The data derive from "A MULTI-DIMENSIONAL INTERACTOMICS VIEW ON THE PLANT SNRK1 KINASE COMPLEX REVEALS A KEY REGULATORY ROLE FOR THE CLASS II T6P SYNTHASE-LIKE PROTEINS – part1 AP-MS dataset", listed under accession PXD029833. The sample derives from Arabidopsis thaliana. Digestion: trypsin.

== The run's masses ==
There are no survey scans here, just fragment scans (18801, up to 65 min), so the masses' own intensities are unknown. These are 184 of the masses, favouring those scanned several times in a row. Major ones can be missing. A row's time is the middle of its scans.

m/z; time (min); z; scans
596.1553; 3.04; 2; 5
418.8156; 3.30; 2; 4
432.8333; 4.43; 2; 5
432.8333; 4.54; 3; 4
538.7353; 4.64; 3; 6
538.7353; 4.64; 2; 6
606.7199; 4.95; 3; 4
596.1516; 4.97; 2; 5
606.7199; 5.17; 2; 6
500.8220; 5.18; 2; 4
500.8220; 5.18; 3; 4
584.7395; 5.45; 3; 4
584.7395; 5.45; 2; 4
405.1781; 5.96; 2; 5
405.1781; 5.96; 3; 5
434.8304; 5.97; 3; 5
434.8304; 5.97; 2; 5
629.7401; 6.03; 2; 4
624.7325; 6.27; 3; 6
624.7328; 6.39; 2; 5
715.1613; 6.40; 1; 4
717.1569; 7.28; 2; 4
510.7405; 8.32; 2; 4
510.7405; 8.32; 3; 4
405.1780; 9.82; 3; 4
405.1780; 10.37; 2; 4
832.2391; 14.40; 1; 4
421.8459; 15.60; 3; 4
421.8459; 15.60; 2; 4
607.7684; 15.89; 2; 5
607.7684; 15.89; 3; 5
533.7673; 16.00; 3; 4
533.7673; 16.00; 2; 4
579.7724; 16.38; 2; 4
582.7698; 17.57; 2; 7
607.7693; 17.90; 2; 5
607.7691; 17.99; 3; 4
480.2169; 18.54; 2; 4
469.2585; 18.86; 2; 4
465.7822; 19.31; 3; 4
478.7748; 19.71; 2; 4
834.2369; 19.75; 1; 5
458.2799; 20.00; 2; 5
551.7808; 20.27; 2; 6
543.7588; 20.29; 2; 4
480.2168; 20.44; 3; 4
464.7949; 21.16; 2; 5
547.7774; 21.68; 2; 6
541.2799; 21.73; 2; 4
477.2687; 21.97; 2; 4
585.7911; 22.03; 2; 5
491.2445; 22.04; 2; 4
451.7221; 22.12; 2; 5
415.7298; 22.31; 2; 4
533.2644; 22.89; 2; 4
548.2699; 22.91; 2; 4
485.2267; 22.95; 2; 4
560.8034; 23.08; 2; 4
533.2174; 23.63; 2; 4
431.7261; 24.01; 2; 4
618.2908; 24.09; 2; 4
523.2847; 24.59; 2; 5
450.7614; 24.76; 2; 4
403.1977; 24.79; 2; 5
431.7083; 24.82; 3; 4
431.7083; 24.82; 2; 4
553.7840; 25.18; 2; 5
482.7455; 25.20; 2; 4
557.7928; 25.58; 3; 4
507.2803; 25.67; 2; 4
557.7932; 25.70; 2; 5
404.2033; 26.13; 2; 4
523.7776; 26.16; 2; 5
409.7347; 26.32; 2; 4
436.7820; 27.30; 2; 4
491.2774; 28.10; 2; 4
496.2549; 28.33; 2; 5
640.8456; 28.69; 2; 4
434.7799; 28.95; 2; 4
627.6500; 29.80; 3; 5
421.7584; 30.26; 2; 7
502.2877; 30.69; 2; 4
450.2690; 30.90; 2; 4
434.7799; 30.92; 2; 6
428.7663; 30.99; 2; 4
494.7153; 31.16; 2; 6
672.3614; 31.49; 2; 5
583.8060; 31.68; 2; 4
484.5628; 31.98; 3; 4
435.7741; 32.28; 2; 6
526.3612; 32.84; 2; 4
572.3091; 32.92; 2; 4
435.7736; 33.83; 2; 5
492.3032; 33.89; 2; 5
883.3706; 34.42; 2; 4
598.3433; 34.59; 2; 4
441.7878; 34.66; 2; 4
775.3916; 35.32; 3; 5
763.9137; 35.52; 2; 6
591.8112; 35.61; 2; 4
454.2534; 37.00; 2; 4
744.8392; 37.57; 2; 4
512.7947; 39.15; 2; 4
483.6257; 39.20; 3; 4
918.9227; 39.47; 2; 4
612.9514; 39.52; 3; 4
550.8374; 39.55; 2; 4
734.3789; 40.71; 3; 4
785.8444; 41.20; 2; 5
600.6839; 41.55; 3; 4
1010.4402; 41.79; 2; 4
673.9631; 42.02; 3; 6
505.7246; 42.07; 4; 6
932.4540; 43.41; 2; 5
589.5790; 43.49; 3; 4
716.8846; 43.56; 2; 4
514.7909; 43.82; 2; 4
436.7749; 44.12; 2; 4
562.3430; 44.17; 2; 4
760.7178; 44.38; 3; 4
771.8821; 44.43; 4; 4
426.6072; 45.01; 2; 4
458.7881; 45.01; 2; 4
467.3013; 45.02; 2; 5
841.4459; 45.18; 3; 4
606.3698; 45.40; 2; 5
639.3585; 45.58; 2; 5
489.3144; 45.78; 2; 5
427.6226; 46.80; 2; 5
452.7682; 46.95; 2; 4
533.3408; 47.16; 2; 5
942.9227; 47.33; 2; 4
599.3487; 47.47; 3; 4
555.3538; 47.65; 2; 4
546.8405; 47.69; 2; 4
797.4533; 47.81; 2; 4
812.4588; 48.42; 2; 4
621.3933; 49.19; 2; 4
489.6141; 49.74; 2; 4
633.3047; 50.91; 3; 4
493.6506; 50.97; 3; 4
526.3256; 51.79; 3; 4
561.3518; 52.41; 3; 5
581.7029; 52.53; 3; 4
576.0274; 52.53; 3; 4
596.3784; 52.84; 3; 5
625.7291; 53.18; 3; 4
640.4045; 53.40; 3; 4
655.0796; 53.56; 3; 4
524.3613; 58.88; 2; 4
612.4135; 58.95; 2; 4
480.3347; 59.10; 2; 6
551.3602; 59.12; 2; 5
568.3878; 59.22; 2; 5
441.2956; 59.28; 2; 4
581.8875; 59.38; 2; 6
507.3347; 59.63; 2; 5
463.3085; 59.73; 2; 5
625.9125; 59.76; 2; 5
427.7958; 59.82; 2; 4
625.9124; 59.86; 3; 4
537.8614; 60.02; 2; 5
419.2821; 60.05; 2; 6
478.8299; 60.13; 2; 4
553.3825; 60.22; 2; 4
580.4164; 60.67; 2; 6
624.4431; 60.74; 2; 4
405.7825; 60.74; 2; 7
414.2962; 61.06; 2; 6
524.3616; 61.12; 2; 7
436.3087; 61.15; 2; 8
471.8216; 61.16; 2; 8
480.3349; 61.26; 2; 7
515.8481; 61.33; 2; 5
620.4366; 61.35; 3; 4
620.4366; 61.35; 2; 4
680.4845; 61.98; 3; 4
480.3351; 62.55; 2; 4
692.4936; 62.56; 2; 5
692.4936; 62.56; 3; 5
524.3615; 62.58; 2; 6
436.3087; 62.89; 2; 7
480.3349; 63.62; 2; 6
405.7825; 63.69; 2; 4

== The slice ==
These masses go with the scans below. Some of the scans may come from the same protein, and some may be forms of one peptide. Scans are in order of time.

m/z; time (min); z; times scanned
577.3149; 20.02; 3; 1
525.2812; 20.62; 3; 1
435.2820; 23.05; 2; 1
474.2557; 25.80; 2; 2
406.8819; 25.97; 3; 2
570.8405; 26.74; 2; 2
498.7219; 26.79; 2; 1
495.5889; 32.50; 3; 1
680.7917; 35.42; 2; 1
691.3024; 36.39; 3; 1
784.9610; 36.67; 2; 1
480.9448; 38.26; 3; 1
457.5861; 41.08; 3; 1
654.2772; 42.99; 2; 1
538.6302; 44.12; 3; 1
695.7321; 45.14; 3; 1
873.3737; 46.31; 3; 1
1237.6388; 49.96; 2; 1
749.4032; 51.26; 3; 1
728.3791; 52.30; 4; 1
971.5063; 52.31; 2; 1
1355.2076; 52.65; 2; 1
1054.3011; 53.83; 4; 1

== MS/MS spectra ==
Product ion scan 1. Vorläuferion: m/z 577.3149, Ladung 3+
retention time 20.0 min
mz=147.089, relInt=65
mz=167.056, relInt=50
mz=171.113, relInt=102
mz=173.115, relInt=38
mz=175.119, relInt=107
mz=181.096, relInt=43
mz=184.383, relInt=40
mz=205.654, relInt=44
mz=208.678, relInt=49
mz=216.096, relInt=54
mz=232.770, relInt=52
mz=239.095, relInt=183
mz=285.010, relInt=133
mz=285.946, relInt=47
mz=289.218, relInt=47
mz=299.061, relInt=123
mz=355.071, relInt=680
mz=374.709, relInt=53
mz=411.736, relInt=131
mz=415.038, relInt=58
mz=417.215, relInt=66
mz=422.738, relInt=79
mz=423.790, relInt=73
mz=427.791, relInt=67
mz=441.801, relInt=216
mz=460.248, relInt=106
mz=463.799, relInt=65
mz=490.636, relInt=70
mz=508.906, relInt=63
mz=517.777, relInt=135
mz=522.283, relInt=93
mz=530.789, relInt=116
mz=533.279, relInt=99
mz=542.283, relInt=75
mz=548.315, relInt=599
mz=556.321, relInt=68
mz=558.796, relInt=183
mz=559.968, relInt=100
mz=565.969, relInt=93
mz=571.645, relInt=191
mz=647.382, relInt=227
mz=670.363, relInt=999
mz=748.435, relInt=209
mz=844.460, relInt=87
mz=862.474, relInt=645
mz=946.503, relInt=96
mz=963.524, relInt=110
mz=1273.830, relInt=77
Call: RQAVTNPTNTVSGTKR
Confidence in the match: near certain, 99%
Next best: n/a
From: Heat shock 70 kDa protein 10, mitochondrial (HSP70-10, Q9LDZ0)
Annotated peaks: 175.119: y1, 548.315: y5, 647.382: y6, 748.435: y7, 862.474: y8, 963.524: y9, 530.789: y10²⁺, 556.321: b5, 670.363: b6, 542.283: b10²⁺, 844.460: y8-H2O, 422.738: y8-H2O²⁺, 946.503: y9-NH3, 522.283: y10-NH3²⁺, 533.279: b10-H2O²⁺, 571.645: parent-NH3³⁺, 171.113: AV internal, 216.096: TN internal

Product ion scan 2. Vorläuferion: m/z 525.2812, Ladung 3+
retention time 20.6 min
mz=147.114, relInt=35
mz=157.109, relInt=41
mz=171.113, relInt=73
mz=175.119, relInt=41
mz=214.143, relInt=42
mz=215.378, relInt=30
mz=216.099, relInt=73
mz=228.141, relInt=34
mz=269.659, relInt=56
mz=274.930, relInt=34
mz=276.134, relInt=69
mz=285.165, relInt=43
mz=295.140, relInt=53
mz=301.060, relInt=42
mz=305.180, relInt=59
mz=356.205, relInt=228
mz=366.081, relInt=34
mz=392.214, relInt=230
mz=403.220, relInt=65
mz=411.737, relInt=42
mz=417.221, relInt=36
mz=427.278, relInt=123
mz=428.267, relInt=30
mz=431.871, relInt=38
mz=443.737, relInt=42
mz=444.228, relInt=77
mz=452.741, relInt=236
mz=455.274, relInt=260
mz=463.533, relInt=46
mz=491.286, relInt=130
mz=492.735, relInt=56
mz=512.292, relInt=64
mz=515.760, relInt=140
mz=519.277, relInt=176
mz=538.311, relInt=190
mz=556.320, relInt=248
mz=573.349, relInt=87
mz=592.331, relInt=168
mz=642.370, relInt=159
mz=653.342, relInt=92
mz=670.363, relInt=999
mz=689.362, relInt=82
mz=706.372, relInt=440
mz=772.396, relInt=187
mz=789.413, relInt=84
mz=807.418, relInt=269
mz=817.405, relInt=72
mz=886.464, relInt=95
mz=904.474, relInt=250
Compared with scan 1, this peptide measures about 156.10 Da lighter. The peaks in common include that scan's b5 and b6. Shifted by that mass: that scan's y5 to 392.214 (y4 here), y6 to 491.286 (y5 here), y7 to 592.331 (y6 here), y8 to 706.372 (y7 here), y9 to 807.418 (y8 here).
Call: RQAVTNPTNTVSGTK
Confidence in the match: near certain, 99%
Next best: n/a
From: Heat shock 70 kDa protein 10, mitochondrial (HSP70-10, Q9LDZ0)
Annotated peaks: 147.114: y1, 305.180: y3, 392.214: y4, 491.286: y5, 592.331: y6, 706.372: y7, 807.418: y8, 904.474: y9, 452.741: y9²⁺, 285.165: b2, 356.205: b3, 455.274: b4, 228.141: b4²⁺, 556.320: b5, 670.363: b6, 789.413: y8-H2O, 886.464: y9-H2O, 443.737: y9-H2O²⁺, 444.228: y9-NH3²⁺, 538.311: b5-H2O, 269.659: b5-H2O²⁺, 653.342: b6-NH3, 427.278: a4, 642.370: a6, 519.277: parent-H2O³⁺, 171.113: AV internal, 216.099: TN internal

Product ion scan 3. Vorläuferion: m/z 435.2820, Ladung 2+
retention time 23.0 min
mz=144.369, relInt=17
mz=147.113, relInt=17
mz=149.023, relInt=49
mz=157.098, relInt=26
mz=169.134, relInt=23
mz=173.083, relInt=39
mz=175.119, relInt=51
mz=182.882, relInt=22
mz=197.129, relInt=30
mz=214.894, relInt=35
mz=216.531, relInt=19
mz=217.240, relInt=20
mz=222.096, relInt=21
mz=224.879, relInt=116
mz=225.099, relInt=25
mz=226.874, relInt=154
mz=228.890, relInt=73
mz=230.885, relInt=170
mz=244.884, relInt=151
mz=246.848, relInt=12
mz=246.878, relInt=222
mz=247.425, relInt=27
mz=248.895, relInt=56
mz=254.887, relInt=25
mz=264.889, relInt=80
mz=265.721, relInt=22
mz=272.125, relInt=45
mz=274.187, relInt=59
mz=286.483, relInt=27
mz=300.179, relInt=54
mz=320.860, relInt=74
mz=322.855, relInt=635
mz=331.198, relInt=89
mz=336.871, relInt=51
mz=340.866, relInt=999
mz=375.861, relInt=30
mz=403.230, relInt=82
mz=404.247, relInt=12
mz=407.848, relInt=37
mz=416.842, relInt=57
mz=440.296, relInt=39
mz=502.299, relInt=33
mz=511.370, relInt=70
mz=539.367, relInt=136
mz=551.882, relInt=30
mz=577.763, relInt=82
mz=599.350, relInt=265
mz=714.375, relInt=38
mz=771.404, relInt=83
Call: RGILVPSK
Confidence in the match: likely, 80%
Next best: n/a
From: Ribosome biogenesis protein NOP53 (At2g40430, O22892), if the peptide is right
Annotated peaks: 147.113: y1, 331.198: y3, 440.296: b4, 539.367: b5, 511.370: a5

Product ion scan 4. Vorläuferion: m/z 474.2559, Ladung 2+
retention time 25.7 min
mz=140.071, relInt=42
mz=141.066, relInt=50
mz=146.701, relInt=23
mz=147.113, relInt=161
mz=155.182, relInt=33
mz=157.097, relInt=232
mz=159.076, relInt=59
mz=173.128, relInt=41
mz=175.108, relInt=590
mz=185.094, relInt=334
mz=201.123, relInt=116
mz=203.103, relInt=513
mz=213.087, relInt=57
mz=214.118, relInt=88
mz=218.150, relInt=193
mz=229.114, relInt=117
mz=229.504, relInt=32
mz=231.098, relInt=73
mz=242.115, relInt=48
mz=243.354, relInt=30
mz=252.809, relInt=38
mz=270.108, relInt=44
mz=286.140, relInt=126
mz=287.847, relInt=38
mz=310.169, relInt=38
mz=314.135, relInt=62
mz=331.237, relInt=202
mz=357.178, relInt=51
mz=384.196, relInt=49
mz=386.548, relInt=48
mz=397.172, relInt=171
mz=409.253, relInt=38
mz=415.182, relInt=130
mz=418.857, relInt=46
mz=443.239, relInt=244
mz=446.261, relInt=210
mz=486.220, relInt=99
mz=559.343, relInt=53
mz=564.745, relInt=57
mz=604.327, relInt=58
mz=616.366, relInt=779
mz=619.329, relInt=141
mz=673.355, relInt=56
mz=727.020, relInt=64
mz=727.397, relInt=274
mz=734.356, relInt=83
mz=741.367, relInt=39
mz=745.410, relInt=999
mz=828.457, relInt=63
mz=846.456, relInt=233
Call: TTEGIDLAK
Confidence in the match: near certain, 99%
Next best: n/a
From: Heat shock 70 kDa protein 10, mitochondrial (HSP70-10, Q9LDZ0)
Annotated peaks: 147.113: y1, 218.150: y2, 331.237: y3, 446.261: y4, 559.343: y5, 616.366: y6, 745.410: y7, 846.456: y8, 203.103: b2, 201.123: y2-NH3, 727.397: y7-H2O, 185.094: b2-H2O, 314.135: b3-H2O, 175.108: a2, 213.087: TE-H2O internal, 231.098: TE internal, 286.140: GID internal, 415.182: EGID internal

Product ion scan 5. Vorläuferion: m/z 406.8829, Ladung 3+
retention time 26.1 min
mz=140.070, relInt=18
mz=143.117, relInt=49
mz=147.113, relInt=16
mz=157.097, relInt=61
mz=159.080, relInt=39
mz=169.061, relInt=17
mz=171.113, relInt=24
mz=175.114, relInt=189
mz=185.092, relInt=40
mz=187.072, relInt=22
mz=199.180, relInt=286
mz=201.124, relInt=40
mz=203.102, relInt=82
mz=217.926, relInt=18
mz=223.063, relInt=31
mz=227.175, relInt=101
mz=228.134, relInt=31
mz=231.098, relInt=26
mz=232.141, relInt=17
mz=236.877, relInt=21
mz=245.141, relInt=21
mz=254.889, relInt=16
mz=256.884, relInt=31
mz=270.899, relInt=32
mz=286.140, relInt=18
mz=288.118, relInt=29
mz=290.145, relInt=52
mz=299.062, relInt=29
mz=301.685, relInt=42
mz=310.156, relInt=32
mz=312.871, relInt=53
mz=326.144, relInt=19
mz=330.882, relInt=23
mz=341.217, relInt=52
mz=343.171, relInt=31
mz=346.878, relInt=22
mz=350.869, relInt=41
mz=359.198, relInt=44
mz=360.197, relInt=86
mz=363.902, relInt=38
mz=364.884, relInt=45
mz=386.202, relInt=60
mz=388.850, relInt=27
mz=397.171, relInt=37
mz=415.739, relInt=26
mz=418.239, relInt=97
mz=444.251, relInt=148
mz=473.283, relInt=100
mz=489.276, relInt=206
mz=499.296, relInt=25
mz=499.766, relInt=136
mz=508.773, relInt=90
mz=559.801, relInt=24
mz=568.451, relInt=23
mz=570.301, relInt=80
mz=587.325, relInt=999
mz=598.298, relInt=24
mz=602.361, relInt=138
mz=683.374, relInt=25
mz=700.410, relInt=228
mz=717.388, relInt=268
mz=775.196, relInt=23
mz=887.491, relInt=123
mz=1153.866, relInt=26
Compared with scan 4, the neutral mass is about 271.13 Da heavier. The peaks in common include scan 4's b2. Shifted by that mass: scan 4's y1 to 418.239 (y3 here), y2 to 489.276 (y4 here), y3 to 602.361 (y5 here), y4 to 717.388 (y6 here), y6 to 887.491 (y8 here).
Call: TTEGIDLAKDR
Confidence in the match: near certain, 99%
Next best: n/a
From: Heat shock 70 kDa protein 10, mitochondrial (HSP70-10, Q9LDZ0)
Annotated peaks: 290.145: y2, 418.239: y3, 489.276: y4, 245.141: y4²⁺, 602.361: y5, 301.685: y5²⁺, 717.388: y6, 359.198: y6²⁺, 415.739: y7²⁺, 887.491: y8, 444.251: y8²⁺, 508.773: y9²⁺, 203.102: b2, 499.766: y9-H2O²⁺, 185.092: b2-H2O, 286.140: GID internal, 288.118: TEG internal
Probable co-eluting peptide: IINLQGR, 2+, precursor 407.25. Ions: 227.175: b2, 232.141: y2, 341.217: b3, 360.197: y3, 473.283: y4, 587.325: y5, 700.410: y6

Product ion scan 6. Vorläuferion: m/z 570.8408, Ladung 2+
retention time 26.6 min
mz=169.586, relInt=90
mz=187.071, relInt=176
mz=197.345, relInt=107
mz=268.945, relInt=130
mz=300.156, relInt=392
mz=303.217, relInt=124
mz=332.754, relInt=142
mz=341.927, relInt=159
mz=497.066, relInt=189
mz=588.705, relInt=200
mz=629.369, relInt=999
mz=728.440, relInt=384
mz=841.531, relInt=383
Call: GELLVGTPAKR
Confidence in the match: near certain, 99%
Next best: n/a
From: Heat shock 70 kDa protein 10, mitochondrial (HSP70-10, Q9LDZ0) (or a close relative)
Annotated peaks: 303.217: y2, 629.369: y6, 728.440: y7, 841.531: y8, 187.071: b2, 300.156: b3

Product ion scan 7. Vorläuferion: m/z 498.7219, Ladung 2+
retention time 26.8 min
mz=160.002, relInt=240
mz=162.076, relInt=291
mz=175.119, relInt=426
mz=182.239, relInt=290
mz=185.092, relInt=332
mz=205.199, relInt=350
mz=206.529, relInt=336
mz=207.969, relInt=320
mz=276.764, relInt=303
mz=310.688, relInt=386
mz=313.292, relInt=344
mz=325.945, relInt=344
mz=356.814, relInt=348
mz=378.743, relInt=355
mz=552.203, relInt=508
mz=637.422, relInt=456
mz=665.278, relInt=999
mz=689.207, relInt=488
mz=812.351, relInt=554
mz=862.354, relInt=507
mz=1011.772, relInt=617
Call: SPFIC[Carbamidomethyl]GC[Carbamidomethyl]R
Confidence in the match: near certain, 98%
Next best: n/a
From: Pyridoxal 5'-phosphate synthase-like subunit PDX1.2 (PDX12, Q9ZNR6)
Annotated peaks: 175.119: y1, 552.203: y4, 665.278: y5, 812.351: y6, 185.092: b2

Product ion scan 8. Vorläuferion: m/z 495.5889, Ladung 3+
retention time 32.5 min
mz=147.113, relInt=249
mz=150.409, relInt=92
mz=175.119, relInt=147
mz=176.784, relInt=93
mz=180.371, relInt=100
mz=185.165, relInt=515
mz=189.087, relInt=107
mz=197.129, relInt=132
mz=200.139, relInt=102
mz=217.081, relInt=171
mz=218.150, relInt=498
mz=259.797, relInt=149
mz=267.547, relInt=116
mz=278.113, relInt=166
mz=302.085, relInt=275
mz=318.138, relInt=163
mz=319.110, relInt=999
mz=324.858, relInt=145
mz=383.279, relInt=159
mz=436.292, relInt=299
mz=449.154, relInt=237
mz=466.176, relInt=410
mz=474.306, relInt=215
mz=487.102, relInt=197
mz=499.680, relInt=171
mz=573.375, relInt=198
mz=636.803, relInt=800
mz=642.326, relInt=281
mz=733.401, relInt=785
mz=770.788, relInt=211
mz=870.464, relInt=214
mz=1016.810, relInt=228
Call: LVSEEGHC[Carbamidomethyl]VVSLR
Confidence in the match: near certain, 99%
Next best: n/a
From: Translation initiation factor IF3-1, mitochondrial (IF3-1, Q6NLP2)
Annotated peaks: 175.119: y1, 474.306: y4, 573.375: y5, 733.401: y6, 870.464: y7, 636.803: y11²⁺, 185.165: a2

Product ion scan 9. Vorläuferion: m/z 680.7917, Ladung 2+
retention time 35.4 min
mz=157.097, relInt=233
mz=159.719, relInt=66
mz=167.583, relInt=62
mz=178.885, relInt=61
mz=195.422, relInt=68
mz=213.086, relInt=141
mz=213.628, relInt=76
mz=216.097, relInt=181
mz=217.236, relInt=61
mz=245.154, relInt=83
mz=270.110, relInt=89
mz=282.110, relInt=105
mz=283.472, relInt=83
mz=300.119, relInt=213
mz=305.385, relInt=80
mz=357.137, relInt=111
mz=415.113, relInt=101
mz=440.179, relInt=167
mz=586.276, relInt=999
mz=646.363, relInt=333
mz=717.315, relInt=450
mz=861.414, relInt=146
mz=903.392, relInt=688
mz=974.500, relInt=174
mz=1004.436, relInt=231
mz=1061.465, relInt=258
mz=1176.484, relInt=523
Call: SPDGTWMPC[Carbamidomethyl]GPR
Confidence in the match: near certain, 99%
Next best: n/a
From: Protein SUPPRESSOR OF K(+) TRANSPORT GROWTH DEFECT 1 (SKD1, Q9ZNT0)
Annotated peaks: 586.276: y5, 717.315: y6, 903.392: y7, 1004.436: y8, 1061.465: y9, 1176.484: y10, 300.119: b3, 357.137: b4, 282.110: b3-H2O, 440.179: b5-H2O, 157.097: a2, 213.086: PD internal, 270.110: PDG internal

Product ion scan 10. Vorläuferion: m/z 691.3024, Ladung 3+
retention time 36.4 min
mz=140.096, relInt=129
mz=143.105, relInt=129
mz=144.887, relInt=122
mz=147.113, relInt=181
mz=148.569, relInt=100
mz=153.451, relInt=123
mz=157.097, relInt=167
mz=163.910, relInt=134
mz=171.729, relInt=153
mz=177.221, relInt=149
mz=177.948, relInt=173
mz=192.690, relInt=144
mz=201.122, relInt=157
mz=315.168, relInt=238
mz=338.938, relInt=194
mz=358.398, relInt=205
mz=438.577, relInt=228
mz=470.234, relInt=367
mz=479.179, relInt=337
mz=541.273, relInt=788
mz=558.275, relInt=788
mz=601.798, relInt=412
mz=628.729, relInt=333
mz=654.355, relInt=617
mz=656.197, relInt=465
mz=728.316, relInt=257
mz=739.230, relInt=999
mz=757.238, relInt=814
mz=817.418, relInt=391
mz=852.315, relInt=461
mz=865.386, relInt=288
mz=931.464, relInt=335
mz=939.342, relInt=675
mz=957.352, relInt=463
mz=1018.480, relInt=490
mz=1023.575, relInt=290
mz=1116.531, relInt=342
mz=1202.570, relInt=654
Call: C[Pyro-carbamidomethyl]THGGC[Carbamidomethyl]TISPSNYIAHEGK
Confidence in the match: likely, 70%
Next best: n/a
From: LIM domain-containing protein WLIM1 (WLIM1, Q94JX5), if the peptide is right
Annotated peaks: 147.113: y1, 470.234: y4, 541.273: y5, 654.355: y6, 817.418: y7, 931.464: y8, 1018.480: y9, 558.275: y10²⁺, 1202.570: y11, 601.798: y11²⁺, 656.197: b6, 757.238: b7, 957.352: b9, 479.179: b9²⁺, 315.168: y3-H2O, 739.230: b7-H2O, 852.315: b8-H2O, 939.342: b9-H2O, 201.122: IS internal

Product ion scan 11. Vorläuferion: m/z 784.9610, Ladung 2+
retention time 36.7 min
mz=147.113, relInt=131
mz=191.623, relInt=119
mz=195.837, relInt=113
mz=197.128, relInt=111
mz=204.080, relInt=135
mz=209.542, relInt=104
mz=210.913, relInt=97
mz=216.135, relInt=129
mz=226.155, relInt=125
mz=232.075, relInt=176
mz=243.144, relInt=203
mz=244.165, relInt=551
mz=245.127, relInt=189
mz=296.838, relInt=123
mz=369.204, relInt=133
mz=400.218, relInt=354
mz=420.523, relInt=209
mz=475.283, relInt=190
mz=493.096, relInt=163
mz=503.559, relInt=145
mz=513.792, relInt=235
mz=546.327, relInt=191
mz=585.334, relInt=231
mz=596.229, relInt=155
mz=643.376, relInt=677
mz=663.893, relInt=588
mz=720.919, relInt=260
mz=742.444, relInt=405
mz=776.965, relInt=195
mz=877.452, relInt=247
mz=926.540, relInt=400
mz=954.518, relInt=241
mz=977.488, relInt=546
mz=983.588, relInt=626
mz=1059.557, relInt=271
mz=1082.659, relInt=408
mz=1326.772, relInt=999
Call: KNPFVQLVPSSKPK
Confidence in the match: near certain, 99%
Next best: n/a
From: Ribosome biogenesis protein NOP53 (At2g40430, O22892)
Annotated peaks: 147.113: y1, 244.165: y2, 546.327: y5, 643.376: y6, 742.444: y7, 983.588: y9, 1082.659: y10, 1326.772: y12, 663.893: y12²⁺, 720.919: y13²⁺, 243.144: b2, 926.540: b8, 226.155: y2-H2O, 197.128: VP internal, 216.135: SK internal, 245.127: PF internal, 400.218: PSSK internal

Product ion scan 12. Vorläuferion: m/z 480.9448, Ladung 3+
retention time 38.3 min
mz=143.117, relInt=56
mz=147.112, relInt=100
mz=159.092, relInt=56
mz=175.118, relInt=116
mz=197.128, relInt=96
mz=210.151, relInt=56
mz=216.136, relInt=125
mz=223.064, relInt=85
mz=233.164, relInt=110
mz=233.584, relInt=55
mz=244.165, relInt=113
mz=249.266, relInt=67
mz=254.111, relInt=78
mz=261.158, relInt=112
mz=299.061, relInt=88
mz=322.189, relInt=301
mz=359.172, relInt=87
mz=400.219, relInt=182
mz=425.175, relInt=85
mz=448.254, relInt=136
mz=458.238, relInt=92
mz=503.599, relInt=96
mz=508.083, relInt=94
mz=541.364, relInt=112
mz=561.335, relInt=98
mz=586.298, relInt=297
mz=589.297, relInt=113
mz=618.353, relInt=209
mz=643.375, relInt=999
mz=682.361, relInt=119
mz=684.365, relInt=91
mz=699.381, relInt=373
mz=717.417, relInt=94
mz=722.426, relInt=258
Relative to scan 11, the neutral mass is about 128.09 Da lighter. The peaks in common include that scan's y1, y2 and y6.
Call: NPFVQLVPSSKPK
Confidence in the match: near certain, 98%
Next best: n/a
From: Ribosome biogenesis protein NOP53 (At2g40430, O22892)
Annotated peaks: 147.112: y1, 244.165: y2, 643.375: y6, 322.189: y6²⁺, 359.172: b3, 458.238: b4, 586.298: b5, 699.381: b6, 682.361: b6-NH3, 197.128: VP internal, 216.136: SK internal, 400.219: PSSK internal

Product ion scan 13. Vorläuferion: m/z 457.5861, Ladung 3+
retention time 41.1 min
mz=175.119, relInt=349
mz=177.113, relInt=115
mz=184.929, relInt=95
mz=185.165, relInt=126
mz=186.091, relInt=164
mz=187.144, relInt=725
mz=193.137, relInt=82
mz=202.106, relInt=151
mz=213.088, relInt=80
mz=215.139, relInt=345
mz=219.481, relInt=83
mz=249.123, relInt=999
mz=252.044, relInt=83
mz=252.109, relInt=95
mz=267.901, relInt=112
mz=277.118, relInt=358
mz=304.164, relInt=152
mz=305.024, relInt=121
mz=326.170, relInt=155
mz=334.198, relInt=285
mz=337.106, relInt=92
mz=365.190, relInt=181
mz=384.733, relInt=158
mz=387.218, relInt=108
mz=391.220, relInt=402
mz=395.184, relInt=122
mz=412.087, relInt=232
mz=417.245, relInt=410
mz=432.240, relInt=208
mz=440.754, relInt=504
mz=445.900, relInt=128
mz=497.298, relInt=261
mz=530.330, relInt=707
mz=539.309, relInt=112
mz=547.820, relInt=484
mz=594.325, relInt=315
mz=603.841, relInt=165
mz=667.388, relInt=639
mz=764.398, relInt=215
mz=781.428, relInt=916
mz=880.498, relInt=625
Call: FETLVNHLIER
Confidence in the match: near certain, 99%
Next best: n/a
From: Heat shock 70 kDa protein 10, mitochondrial (HSP70-10, Q9LDZ0)
Annotated peaks: 175.119: y1, 304.164: y2, 417.245: y3, 530.330: y4, 667.388: y5, 334.198: y5²⁺, 781.428: y6, 391.220: y6²⁺, 880.498: y7, 440.754: y7²⁺, 497.298: y8²⁺, 547.820: y9²⁺, 277.118: b2, 764.398: y6-NH3, 432.240: y7-NH3²⁺, 539.309: y9-NH3²⁺, 249.123: a2, 187.144: TL-CO internal, 215.139: TL internal, 252.109: NH internal, 365.190: NHL internal

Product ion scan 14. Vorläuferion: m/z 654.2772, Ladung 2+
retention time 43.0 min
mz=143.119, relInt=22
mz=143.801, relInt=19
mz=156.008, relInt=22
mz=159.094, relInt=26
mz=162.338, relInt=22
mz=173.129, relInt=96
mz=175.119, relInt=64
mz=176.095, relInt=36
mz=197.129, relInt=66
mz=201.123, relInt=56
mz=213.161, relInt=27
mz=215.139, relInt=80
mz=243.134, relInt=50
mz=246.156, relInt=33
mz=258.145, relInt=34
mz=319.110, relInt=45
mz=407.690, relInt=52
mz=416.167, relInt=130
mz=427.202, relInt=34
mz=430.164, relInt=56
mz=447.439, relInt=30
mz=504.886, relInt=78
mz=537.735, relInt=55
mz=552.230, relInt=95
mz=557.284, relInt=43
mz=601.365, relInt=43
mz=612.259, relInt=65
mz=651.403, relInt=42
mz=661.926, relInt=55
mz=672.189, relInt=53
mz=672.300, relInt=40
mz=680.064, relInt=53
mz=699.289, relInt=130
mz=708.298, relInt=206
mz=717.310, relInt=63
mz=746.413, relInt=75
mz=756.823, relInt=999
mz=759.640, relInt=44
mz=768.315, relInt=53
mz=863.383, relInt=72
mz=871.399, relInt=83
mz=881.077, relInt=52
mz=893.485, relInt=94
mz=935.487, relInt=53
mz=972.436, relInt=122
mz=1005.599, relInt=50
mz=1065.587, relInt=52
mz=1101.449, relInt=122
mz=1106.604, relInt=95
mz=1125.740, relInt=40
Call: unassigned

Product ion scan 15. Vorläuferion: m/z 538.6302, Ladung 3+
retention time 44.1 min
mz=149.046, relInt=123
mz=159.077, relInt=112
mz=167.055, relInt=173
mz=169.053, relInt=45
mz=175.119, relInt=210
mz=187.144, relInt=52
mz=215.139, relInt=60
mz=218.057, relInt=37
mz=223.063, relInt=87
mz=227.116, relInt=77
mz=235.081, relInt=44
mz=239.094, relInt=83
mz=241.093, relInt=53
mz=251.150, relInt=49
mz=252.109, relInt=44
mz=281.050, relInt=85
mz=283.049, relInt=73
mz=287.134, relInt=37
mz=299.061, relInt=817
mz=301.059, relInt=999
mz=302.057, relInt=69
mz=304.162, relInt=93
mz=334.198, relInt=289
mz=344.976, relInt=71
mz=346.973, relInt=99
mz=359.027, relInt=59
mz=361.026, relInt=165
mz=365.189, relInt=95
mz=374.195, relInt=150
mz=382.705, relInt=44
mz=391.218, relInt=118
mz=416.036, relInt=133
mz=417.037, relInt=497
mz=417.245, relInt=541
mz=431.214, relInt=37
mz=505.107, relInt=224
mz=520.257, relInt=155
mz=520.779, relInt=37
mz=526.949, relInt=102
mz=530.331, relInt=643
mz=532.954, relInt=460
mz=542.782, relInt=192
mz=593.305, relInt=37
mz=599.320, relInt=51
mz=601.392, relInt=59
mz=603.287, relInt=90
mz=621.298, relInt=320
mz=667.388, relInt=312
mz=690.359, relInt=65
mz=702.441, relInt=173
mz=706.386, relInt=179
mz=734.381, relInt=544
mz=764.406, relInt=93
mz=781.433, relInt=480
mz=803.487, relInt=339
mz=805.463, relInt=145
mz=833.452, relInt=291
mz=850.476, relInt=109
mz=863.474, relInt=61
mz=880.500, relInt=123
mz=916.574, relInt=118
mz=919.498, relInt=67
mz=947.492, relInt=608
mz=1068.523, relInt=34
Against scan 13, the neutral mass is about 243.13 Da heavier. The peaks in common include scan 13's y2, y3, y4, y5, y5²⁺, y6, y6²⁺ and y7. Shifted by that mass: that scan's b2 to 520.257 (b4 here).
Call: SRFETLVNHLIER
Confidence in the match: near certain, 99%
Next best: n/a
From: Heat shock 70 kDa protein 10, mitochondrial (HSP70-10, Q9LDZ0)
Annotated peaks: 175.119: y1, 304.162: y2, 417.245: y3, 530.331: y4, 667.388: y5, 334.198: y5²⁺, 781.433: y6, 391.218: y6²⁺, 880.500: y7, 520.257: b4, 621.298: b5, 734.381: b6, 833.452: b7, 947.492: b8, 542.782: b9²⁺, 599.320: b10²⁺, 287.134: y2-NH3, 764.406: y6-NH3, 382.705: y6-NH3²⁺, 863.474: y7-NH3, 227.116: b2-NH3, 603.287: b5-H2O, 593.305: a5, 706.386: a6, 919.498: a8, 532.954: parent-NH3³⁺, 187.144: TL-CO internal, 215.139: TL internal, 251.150: HL internal, 252.109: NH internal
Probable co-eluting peptide: SALTTLDLLK, 2+, precursor 537.82. Ions: 159.077: b2, 601.392: y5, 702.441: y6, 803.487: y7, 916.574: y8

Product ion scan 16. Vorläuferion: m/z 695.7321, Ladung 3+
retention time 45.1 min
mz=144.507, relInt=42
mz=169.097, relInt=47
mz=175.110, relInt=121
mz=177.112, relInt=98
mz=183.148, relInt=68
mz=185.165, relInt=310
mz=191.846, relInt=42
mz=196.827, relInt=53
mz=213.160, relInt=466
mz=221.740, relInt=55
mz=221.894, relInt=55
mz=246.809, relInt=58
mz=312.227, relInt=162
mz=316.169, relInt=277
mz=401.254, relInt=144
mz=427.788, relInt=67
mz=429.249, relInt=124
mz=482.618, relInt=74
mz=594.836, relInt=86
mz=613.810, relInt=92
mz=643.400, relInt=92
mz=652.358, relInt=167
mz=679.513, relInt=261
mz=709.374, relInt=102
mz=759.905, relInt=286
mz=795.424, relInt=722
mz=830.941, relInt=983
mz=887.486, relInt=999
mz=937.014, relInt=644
Call: VLVLAATNTPYALDQAIRR
Confidence in the match: very likely, 90%
Next best: n/a
From: Protein SUPPRESSOR OF K(+) TRANSPORT GROWTH DEFECT 1 (SKD1, Q9ZNT0)
Annotated peaks: 643.400: y5, 652.358: y11²⁺, 709.374: y12²⁺, 759.905: y13²⁺, 795.424: y14²⁺, 830.941: y15²⁺, 887.486: y16²⁺, 937.014: y17²⁺, 213.160: b2, 312.227: b3, 185.165: a2

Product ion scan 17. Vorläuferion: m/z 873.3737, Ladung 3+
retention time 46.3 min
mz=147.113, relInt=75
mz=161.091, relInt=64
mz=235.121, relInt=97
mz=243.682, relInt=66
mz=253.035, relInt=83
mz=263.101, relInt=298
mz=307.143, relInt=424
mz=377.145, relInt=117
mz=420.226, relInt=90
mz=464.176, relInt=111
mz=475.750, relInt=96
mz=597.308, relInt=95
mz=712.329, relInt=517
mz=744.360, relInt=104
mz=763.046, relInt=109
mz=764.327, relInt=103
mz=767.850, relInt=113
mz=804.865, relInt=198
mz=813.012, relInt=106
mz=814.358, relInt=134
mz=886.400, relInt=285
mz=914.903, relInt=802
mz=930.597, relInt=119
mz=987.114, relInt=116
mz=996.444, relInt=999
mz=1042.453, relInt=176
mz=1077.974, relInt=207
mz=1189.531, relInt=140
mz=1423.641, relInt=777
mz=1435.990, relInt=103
Call: FDNSYYGYGQPHFLDSC[Carbamidomethyl]FLC[Carbamidomethyl]K
Confidence in the match: near certain, 99%
Next best: n/a
From: FCS-Like Zinc finger 2 (FLZ2, Q8VZM9)
Annotated peaks: 147.113: y1, 307.143: y2, 420.226: y3, 814.358: y6, 1042.453: y8, 1189.531: y9, 1423.641: y11, 712.329: y11²⁺, 804.865: y13²⁺, 886.400: y14²⁺, 914.903: y15²⁺, 996.444: y16²⁺, 1077.974: y17²⁺, 263.101: b2, 377.145: b3, 464.176: b4, 767.850: y12-NH3²⁺, 235.121: PH internal

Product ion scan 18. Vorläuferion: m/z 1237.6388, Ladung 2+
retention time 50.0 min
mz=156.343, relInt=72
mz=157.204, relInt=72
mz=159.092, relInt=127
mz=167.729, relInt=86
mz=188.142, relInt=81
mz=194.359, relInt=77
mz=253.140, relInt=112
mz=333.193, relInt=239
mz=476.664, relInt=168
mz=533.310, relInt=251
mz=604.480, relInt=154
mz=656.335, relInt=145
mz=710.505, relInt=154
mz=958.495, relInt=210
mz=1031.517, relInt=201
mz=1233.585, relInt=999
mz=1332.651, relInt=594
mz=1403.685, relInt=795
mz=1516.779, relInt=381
Call: VSWSLTGNLLAVSDGNNNVTVWK
Confidence in the match: very likely, 90%
Next best: n/a
From: Protein transport protein SEC13 homolog A (SEC13A, Q9SRI1) (or a close relative)
Annotated peaks: 333.193: y2, 533.310: y4, 1031.517: y9, 1233.585: y11, 1332.651: y12, 1403.685: y13, 1516.779: y14, 958.495: b9, 656.335: b6-H2O, 159.092: imm W

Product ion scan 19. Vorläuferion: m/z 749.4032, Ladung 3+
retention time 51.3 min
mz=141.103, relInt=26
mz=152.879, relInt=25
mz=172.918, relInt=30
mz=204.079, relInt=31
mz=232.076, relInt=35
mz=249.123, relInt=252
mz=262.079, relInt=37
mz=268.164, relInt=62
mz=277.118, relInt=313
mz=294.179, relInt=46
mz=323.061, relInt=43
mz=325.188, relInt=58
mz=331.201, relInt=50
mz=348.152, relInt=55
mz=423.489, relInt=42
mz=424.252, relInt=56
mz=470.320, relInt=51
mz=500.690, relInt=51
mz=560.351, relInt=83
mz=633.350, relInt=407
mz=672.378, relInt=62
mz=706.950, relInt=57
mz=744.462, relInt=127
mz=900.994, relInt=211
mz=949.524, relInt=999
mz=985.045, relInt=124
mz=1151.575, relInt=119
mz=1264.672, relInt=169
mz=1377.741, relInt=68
Call: FEAPPVQVLLTEEMTGSLRK as its M+1 isotope
Confidence in the match: very likely, 90%
Next best: n/a
From: Ribosome biogenesis protein NOP53 (At2g40430, O22892)
Annotated peaks: 560.351: y5, 331.201: y6²⁺, 1151.575: y10, 1264.672: y11, 1377.741: y12, 900.994: y16²⁺, 949.524: y17²⁺, 633.350: y17³⁺, 985.045: y18²⁺, 277.118: b2, 348.152: b3, 249.123: a2, 294.179: PPV internal, 325.188: PVQ internal, 424.252: PVQV internal

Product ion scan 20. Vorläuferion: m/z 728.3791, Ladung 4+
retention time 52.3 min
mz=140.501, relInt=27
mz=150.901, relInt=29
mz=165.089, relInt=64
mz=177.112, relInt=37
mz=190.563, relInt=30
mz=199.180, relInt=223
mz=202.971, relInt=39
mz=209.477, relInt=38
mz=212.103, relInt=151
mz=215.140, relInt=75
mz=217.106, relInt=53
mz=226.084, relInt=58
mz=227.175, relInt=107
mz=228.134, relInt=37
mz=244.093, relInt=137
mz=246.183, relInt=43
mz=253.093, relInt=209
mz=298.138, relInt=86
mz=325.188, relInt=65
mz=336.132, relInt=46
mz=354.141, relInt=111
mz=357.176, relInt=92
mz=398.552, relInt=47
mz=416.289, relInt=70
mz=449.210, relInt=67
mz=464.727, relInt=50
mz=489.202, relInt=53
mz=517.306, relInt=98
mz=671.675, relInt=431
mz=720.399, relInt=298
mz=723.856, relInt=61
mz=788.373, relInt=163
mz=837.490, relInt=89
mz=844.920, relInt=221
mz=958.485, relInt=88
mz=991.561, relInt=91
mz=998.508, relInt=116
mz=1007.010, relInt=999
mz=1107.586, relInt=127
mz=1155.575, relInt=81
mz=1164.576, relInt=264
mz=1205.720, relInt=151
Call: ILNEIDSLPNILEEIAKEDEDKQNK
Confidence in the match: very likely, 90%
Next best: n/a
From: Ribosome biogenesis protein NOP53 (At2g40430, O22892)
Annotated peaks: 517.306: y4, 723.856: y12²⁺, 788.373: y13²⁺, 844.920: y14²⁺, 958.485: y16²⁺, 1007.010: y17²⁺, 671.675: y17³⁺, 1164.576: y20²⁺, 227.175: b2, 1155.575: y20-H2O²⁺, 199.180: a2, 212.103: PN internal, 226.084: NE-H2O internal, 228.134: LN internal, 244.093: NE internal, 325.188: LPN internal, 357.176: LNE internal

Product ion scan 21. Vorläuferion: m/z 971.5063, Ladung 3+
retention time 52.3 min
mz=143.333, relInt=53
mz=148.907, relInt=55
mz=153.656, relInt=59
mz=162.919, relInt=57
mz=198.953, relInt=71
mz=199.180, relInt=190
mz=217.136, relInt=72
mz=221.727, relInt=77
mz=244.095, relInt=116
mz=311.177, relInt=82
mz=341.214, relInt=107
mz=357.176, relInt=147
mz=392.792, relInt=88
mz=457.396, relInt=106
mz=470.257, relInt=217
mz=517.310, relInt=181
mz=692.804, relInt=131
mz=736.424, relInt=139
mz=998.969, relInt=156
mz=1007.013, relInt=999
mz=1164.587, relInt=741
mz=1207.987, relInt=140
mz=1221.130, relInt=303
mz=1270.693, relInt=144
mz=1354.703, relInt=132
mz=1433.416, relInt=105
Call: ILNEIDSLPNILEEIAKEDEDKQNK as its M+2 isotope
Confidence in the match: toss-up, 60%
Next best: n/a
From: Ribosome biogenesis protein NOP53 (At2g40430, O22892), if the peptide is right
Annotated peaks: 517.310: y4, 1007.013: y17²⁺, 1164.587: y20²⁺, 1221.130: y21²⁺, 341.214: b3, 470.257: b4, 199.180: a2, 244.095: NE internal, 357.176: LNE internal

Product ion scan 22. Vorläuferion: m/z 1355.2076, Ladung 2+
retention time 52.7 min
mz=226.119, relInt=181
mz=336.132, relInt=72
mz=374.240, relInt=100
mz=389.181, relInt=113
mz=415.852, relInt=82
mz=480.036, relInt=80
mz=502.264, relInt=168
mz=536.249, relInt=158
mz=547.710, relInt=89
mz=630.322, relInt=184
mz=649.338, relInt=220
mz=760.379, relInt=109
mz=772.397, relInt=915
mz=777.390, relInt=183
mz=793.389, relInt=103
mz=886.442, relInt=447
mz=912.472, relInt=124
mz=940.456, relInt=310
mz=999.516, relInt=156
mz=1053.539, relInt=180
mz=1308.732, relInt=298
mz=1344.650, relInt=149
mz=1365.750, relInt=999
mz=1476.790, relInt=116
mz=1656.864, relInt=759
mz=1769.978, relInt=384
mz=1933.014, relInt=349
Call: FPQYLQYLYQGPIVLNPWDQVK
Confidence in the match: near certain, 99%
Next best: n/a
From: Alpha-S2-casein (CSN1S2, P02663, Bos taurus), a common contaminant
Annotated peaks: 374.240: y3, 772.397: y6, 886.442: y7, 999.516: y8, 1308.732: y11, 1365.750: y12, 1656.864: y14, 1769.978: y15, 1933.014: y16, 536.249: b4, 649.338: b5, 777.390: b6, 940.456: b7, 1053.539: b8, 1344.650: b10, 1476.790: y13-NH3, 226.119: PQ internal, 389.181: PQY internal, 502.264: PQYL internal, 630.322: PQYLQ internal, 793.389: PQYLQY internal

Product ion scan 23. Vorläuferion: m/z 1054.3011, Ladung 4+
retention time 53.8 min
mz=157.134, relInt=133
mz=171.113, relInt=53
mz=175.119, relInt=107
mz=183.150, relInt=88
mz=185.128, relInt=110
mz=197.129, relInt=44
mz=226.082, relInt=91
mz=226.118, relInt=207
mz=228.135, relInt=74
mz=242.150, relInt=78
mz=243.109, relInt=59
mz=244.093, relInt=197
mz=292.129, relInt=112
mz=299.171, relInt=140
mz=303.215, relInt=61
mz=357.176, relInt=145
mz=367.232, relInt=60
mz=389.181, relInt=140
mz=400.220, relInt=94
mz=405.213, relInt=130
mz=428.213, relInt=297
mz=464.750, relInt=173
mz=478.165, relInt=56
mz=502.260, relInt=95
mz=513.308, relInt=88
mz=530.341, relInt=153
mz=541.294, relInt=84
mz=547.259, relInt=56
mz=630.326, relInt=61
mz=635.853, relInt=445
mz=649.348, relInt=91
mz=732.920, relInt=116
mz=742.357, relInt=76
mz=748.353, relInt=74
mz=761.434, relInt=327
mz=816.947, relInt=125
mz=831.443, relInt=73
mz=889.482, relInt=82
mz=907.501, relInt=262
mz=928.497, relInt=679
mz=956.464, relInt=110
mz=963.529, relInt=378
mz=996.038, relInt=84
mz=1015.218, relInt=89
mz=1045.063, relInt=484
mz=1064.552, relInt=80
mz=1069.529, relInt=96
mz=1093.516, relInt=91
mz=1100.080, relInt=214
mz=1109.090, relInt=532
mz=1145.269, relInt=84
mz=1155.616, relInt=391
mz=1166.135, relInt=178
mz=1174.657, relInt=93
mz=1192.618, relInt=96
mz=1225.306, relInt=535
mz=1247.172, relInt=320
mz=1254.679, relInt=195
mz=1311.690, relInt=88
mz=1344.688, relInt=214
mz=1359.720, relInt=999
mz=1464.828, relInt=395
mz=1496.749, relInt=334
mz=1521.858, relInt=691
Call: ALNEINQFYQKFPQYLQYLYQGPIVLNPWDQVKR
Confidence in the match: near certain, 99%
Next best: n/a
From: Alpha-S2-casein (CSN1S2, P02663, Bos taurus), a common contaminant
Annotated peaks: 175.119: y1, 303.215: y2, 530.341: y4, 831.443: y6, 928.497: y7, 464.750: y7²⁺, 1155.616: y9, 1254.679: y10, 1464.828: y12, 732.920: y12²⁺, 1521.858: y13, 761.434: y13²⁺, 963.529: y16²⁺, 1045.063: y17²⁺, 1109.090: y18²⁺, 1247.172: y20²⁺, 1359.720: y22²⁺, 1225.306: y29³⁺, 185.128: b2, 299.171: b3, 428.213: b4, 541.294: b5, 1093.516: b9, 1496.749: b12, 513.308: y4-NH3, 816.947: y14-NH3²⁺, 1100.080: y18-H2O²⁺, 1192.618: b19-H2O²⁺, 157.134: a2, 400.220: a4, 226.082: NE-H2O internal, 226.118: PQ internal, 228.135: LN internal, 242.150: LQ internal, 243.109: NQ internal, 244.093: NE internal, 292.129: YQ internal, 357.176: LNE internal, 367.232: GPIV internal, 389.181: PQY internal, 405.213: QYL internal, 630.326: PQYLQ internal

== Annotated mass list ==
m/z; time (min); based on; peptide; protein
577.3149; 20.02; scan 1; RQAVTNPTNTVSGTKR; HSP70-10
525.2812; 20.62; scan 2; RQAVTNPTNTVSGTK; HSP70-10
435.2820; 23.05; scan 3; RGILVPSK (uncertain); At2g40430, if the peptide is right
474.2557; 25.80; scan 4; TTEGIDLAK; HSP70-10
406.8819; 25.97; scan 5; TTEGIDLAKDR; HSP70-10
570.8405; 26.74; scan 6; GELLVGTPAKR; HSP70-10 (or a close relative)
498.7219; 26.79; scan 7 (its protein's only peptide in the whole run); SPFIC[Carbamidomethyl]GC[Carbamidomethyl]R; PDX12 (rests on one peptide)
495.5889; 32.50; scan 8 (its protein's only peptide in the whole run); LVSEEGHC[Carbamidomethyl]VVSLR; IF3-1 (rests on one peptide)
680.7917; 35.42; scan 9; SPDGTWMPC[Carbamidomethyl]GPR; SKD1
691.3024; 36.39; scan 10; C[Pyro-carbamidomethyl]THGGC[Carbamidomethyl]TISPSNYIAHEGK (uncertain); WLIM1, if the peptide is right
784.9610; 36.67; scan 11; KNPFVQLVPSSKPK; At2g40430
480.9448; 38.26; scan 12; NPFVQLVPSSKPK; At2g40430
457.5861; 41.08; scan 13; FETLVNHLIER; HSP70-10
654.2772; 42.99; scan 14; not assigned; -
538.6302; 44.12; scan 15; SRFETLVNHLIER; HSP70-10
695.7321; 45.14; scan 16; VLVLAATNTPYALDQAIRR; SKD1
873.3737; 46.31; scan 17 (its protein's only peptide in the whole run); FDNSYYGYGQPHFLDSC[Carbamidomethyl]FLC[Carbamidomethyl]K; FLZ2 (rests on one peptide)
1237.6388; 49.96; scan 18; VSWSLTGNLLAVSDGNNNVTVWK; SEC13A (or a close relative)
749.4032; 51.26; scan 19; FEAPPVQVLLTEEMTGSLRK as its M+1 isotope; At2g40430
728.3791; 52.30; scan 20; ILNEIDSLPNILEEIAKEDEDKQNK; At2g40430
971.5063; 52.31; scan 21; ILNEIDSLPNILEEIAKEDEDKQNK as its M+2 isotope (uncertain); At2g40430, if the peptide is right
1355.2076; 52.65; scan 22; FPQYLQYLYQGPIVLNPWDQVK; CSN1S2 of Bos taurus, a contaminant
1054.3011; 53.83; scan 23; ALNEINQFYQKFPQYLQYLYQGPIVLNPWDQVKR; CSN1S2 of Bos taurus, a contaminant

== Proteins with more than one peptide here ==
- Scans 1, 2, 4, 5, 6, 13 and 15: 7 peptides of Heat shock 70 kDa protein 10, mitochondrial (HSP70-10, Q9LDZ0). These scans cover residues 101-126, 295-305 and 352-364 of its 682 residues. 1 of the peptides could also come from a close relative.
- Scans 9 and 16: 2 peptides of Protein SUPPRESSOR OF K(+) TRANSPORT GROWTH DEFECT 1 (SKD1, Q9ZNT0). These scans cover residues 270-288 and 363-374 of its 435 residues.
- Scans 11, 12, 19 and 20: 4 peptides of Ribosome biogenesis protein NOP53 (At2g40430, O22892). These scans cover residues 80-93, 345-369 and 393-412 of its 442 residues. Scans 3 and 21 may belong here too.
- Scans 22 and 23: 2 peptides of Alpha-S2-casein (CSN1S2, P02663, Bos taurus), a common contaminant. These scans cover residues 96-129 of its 222 residues.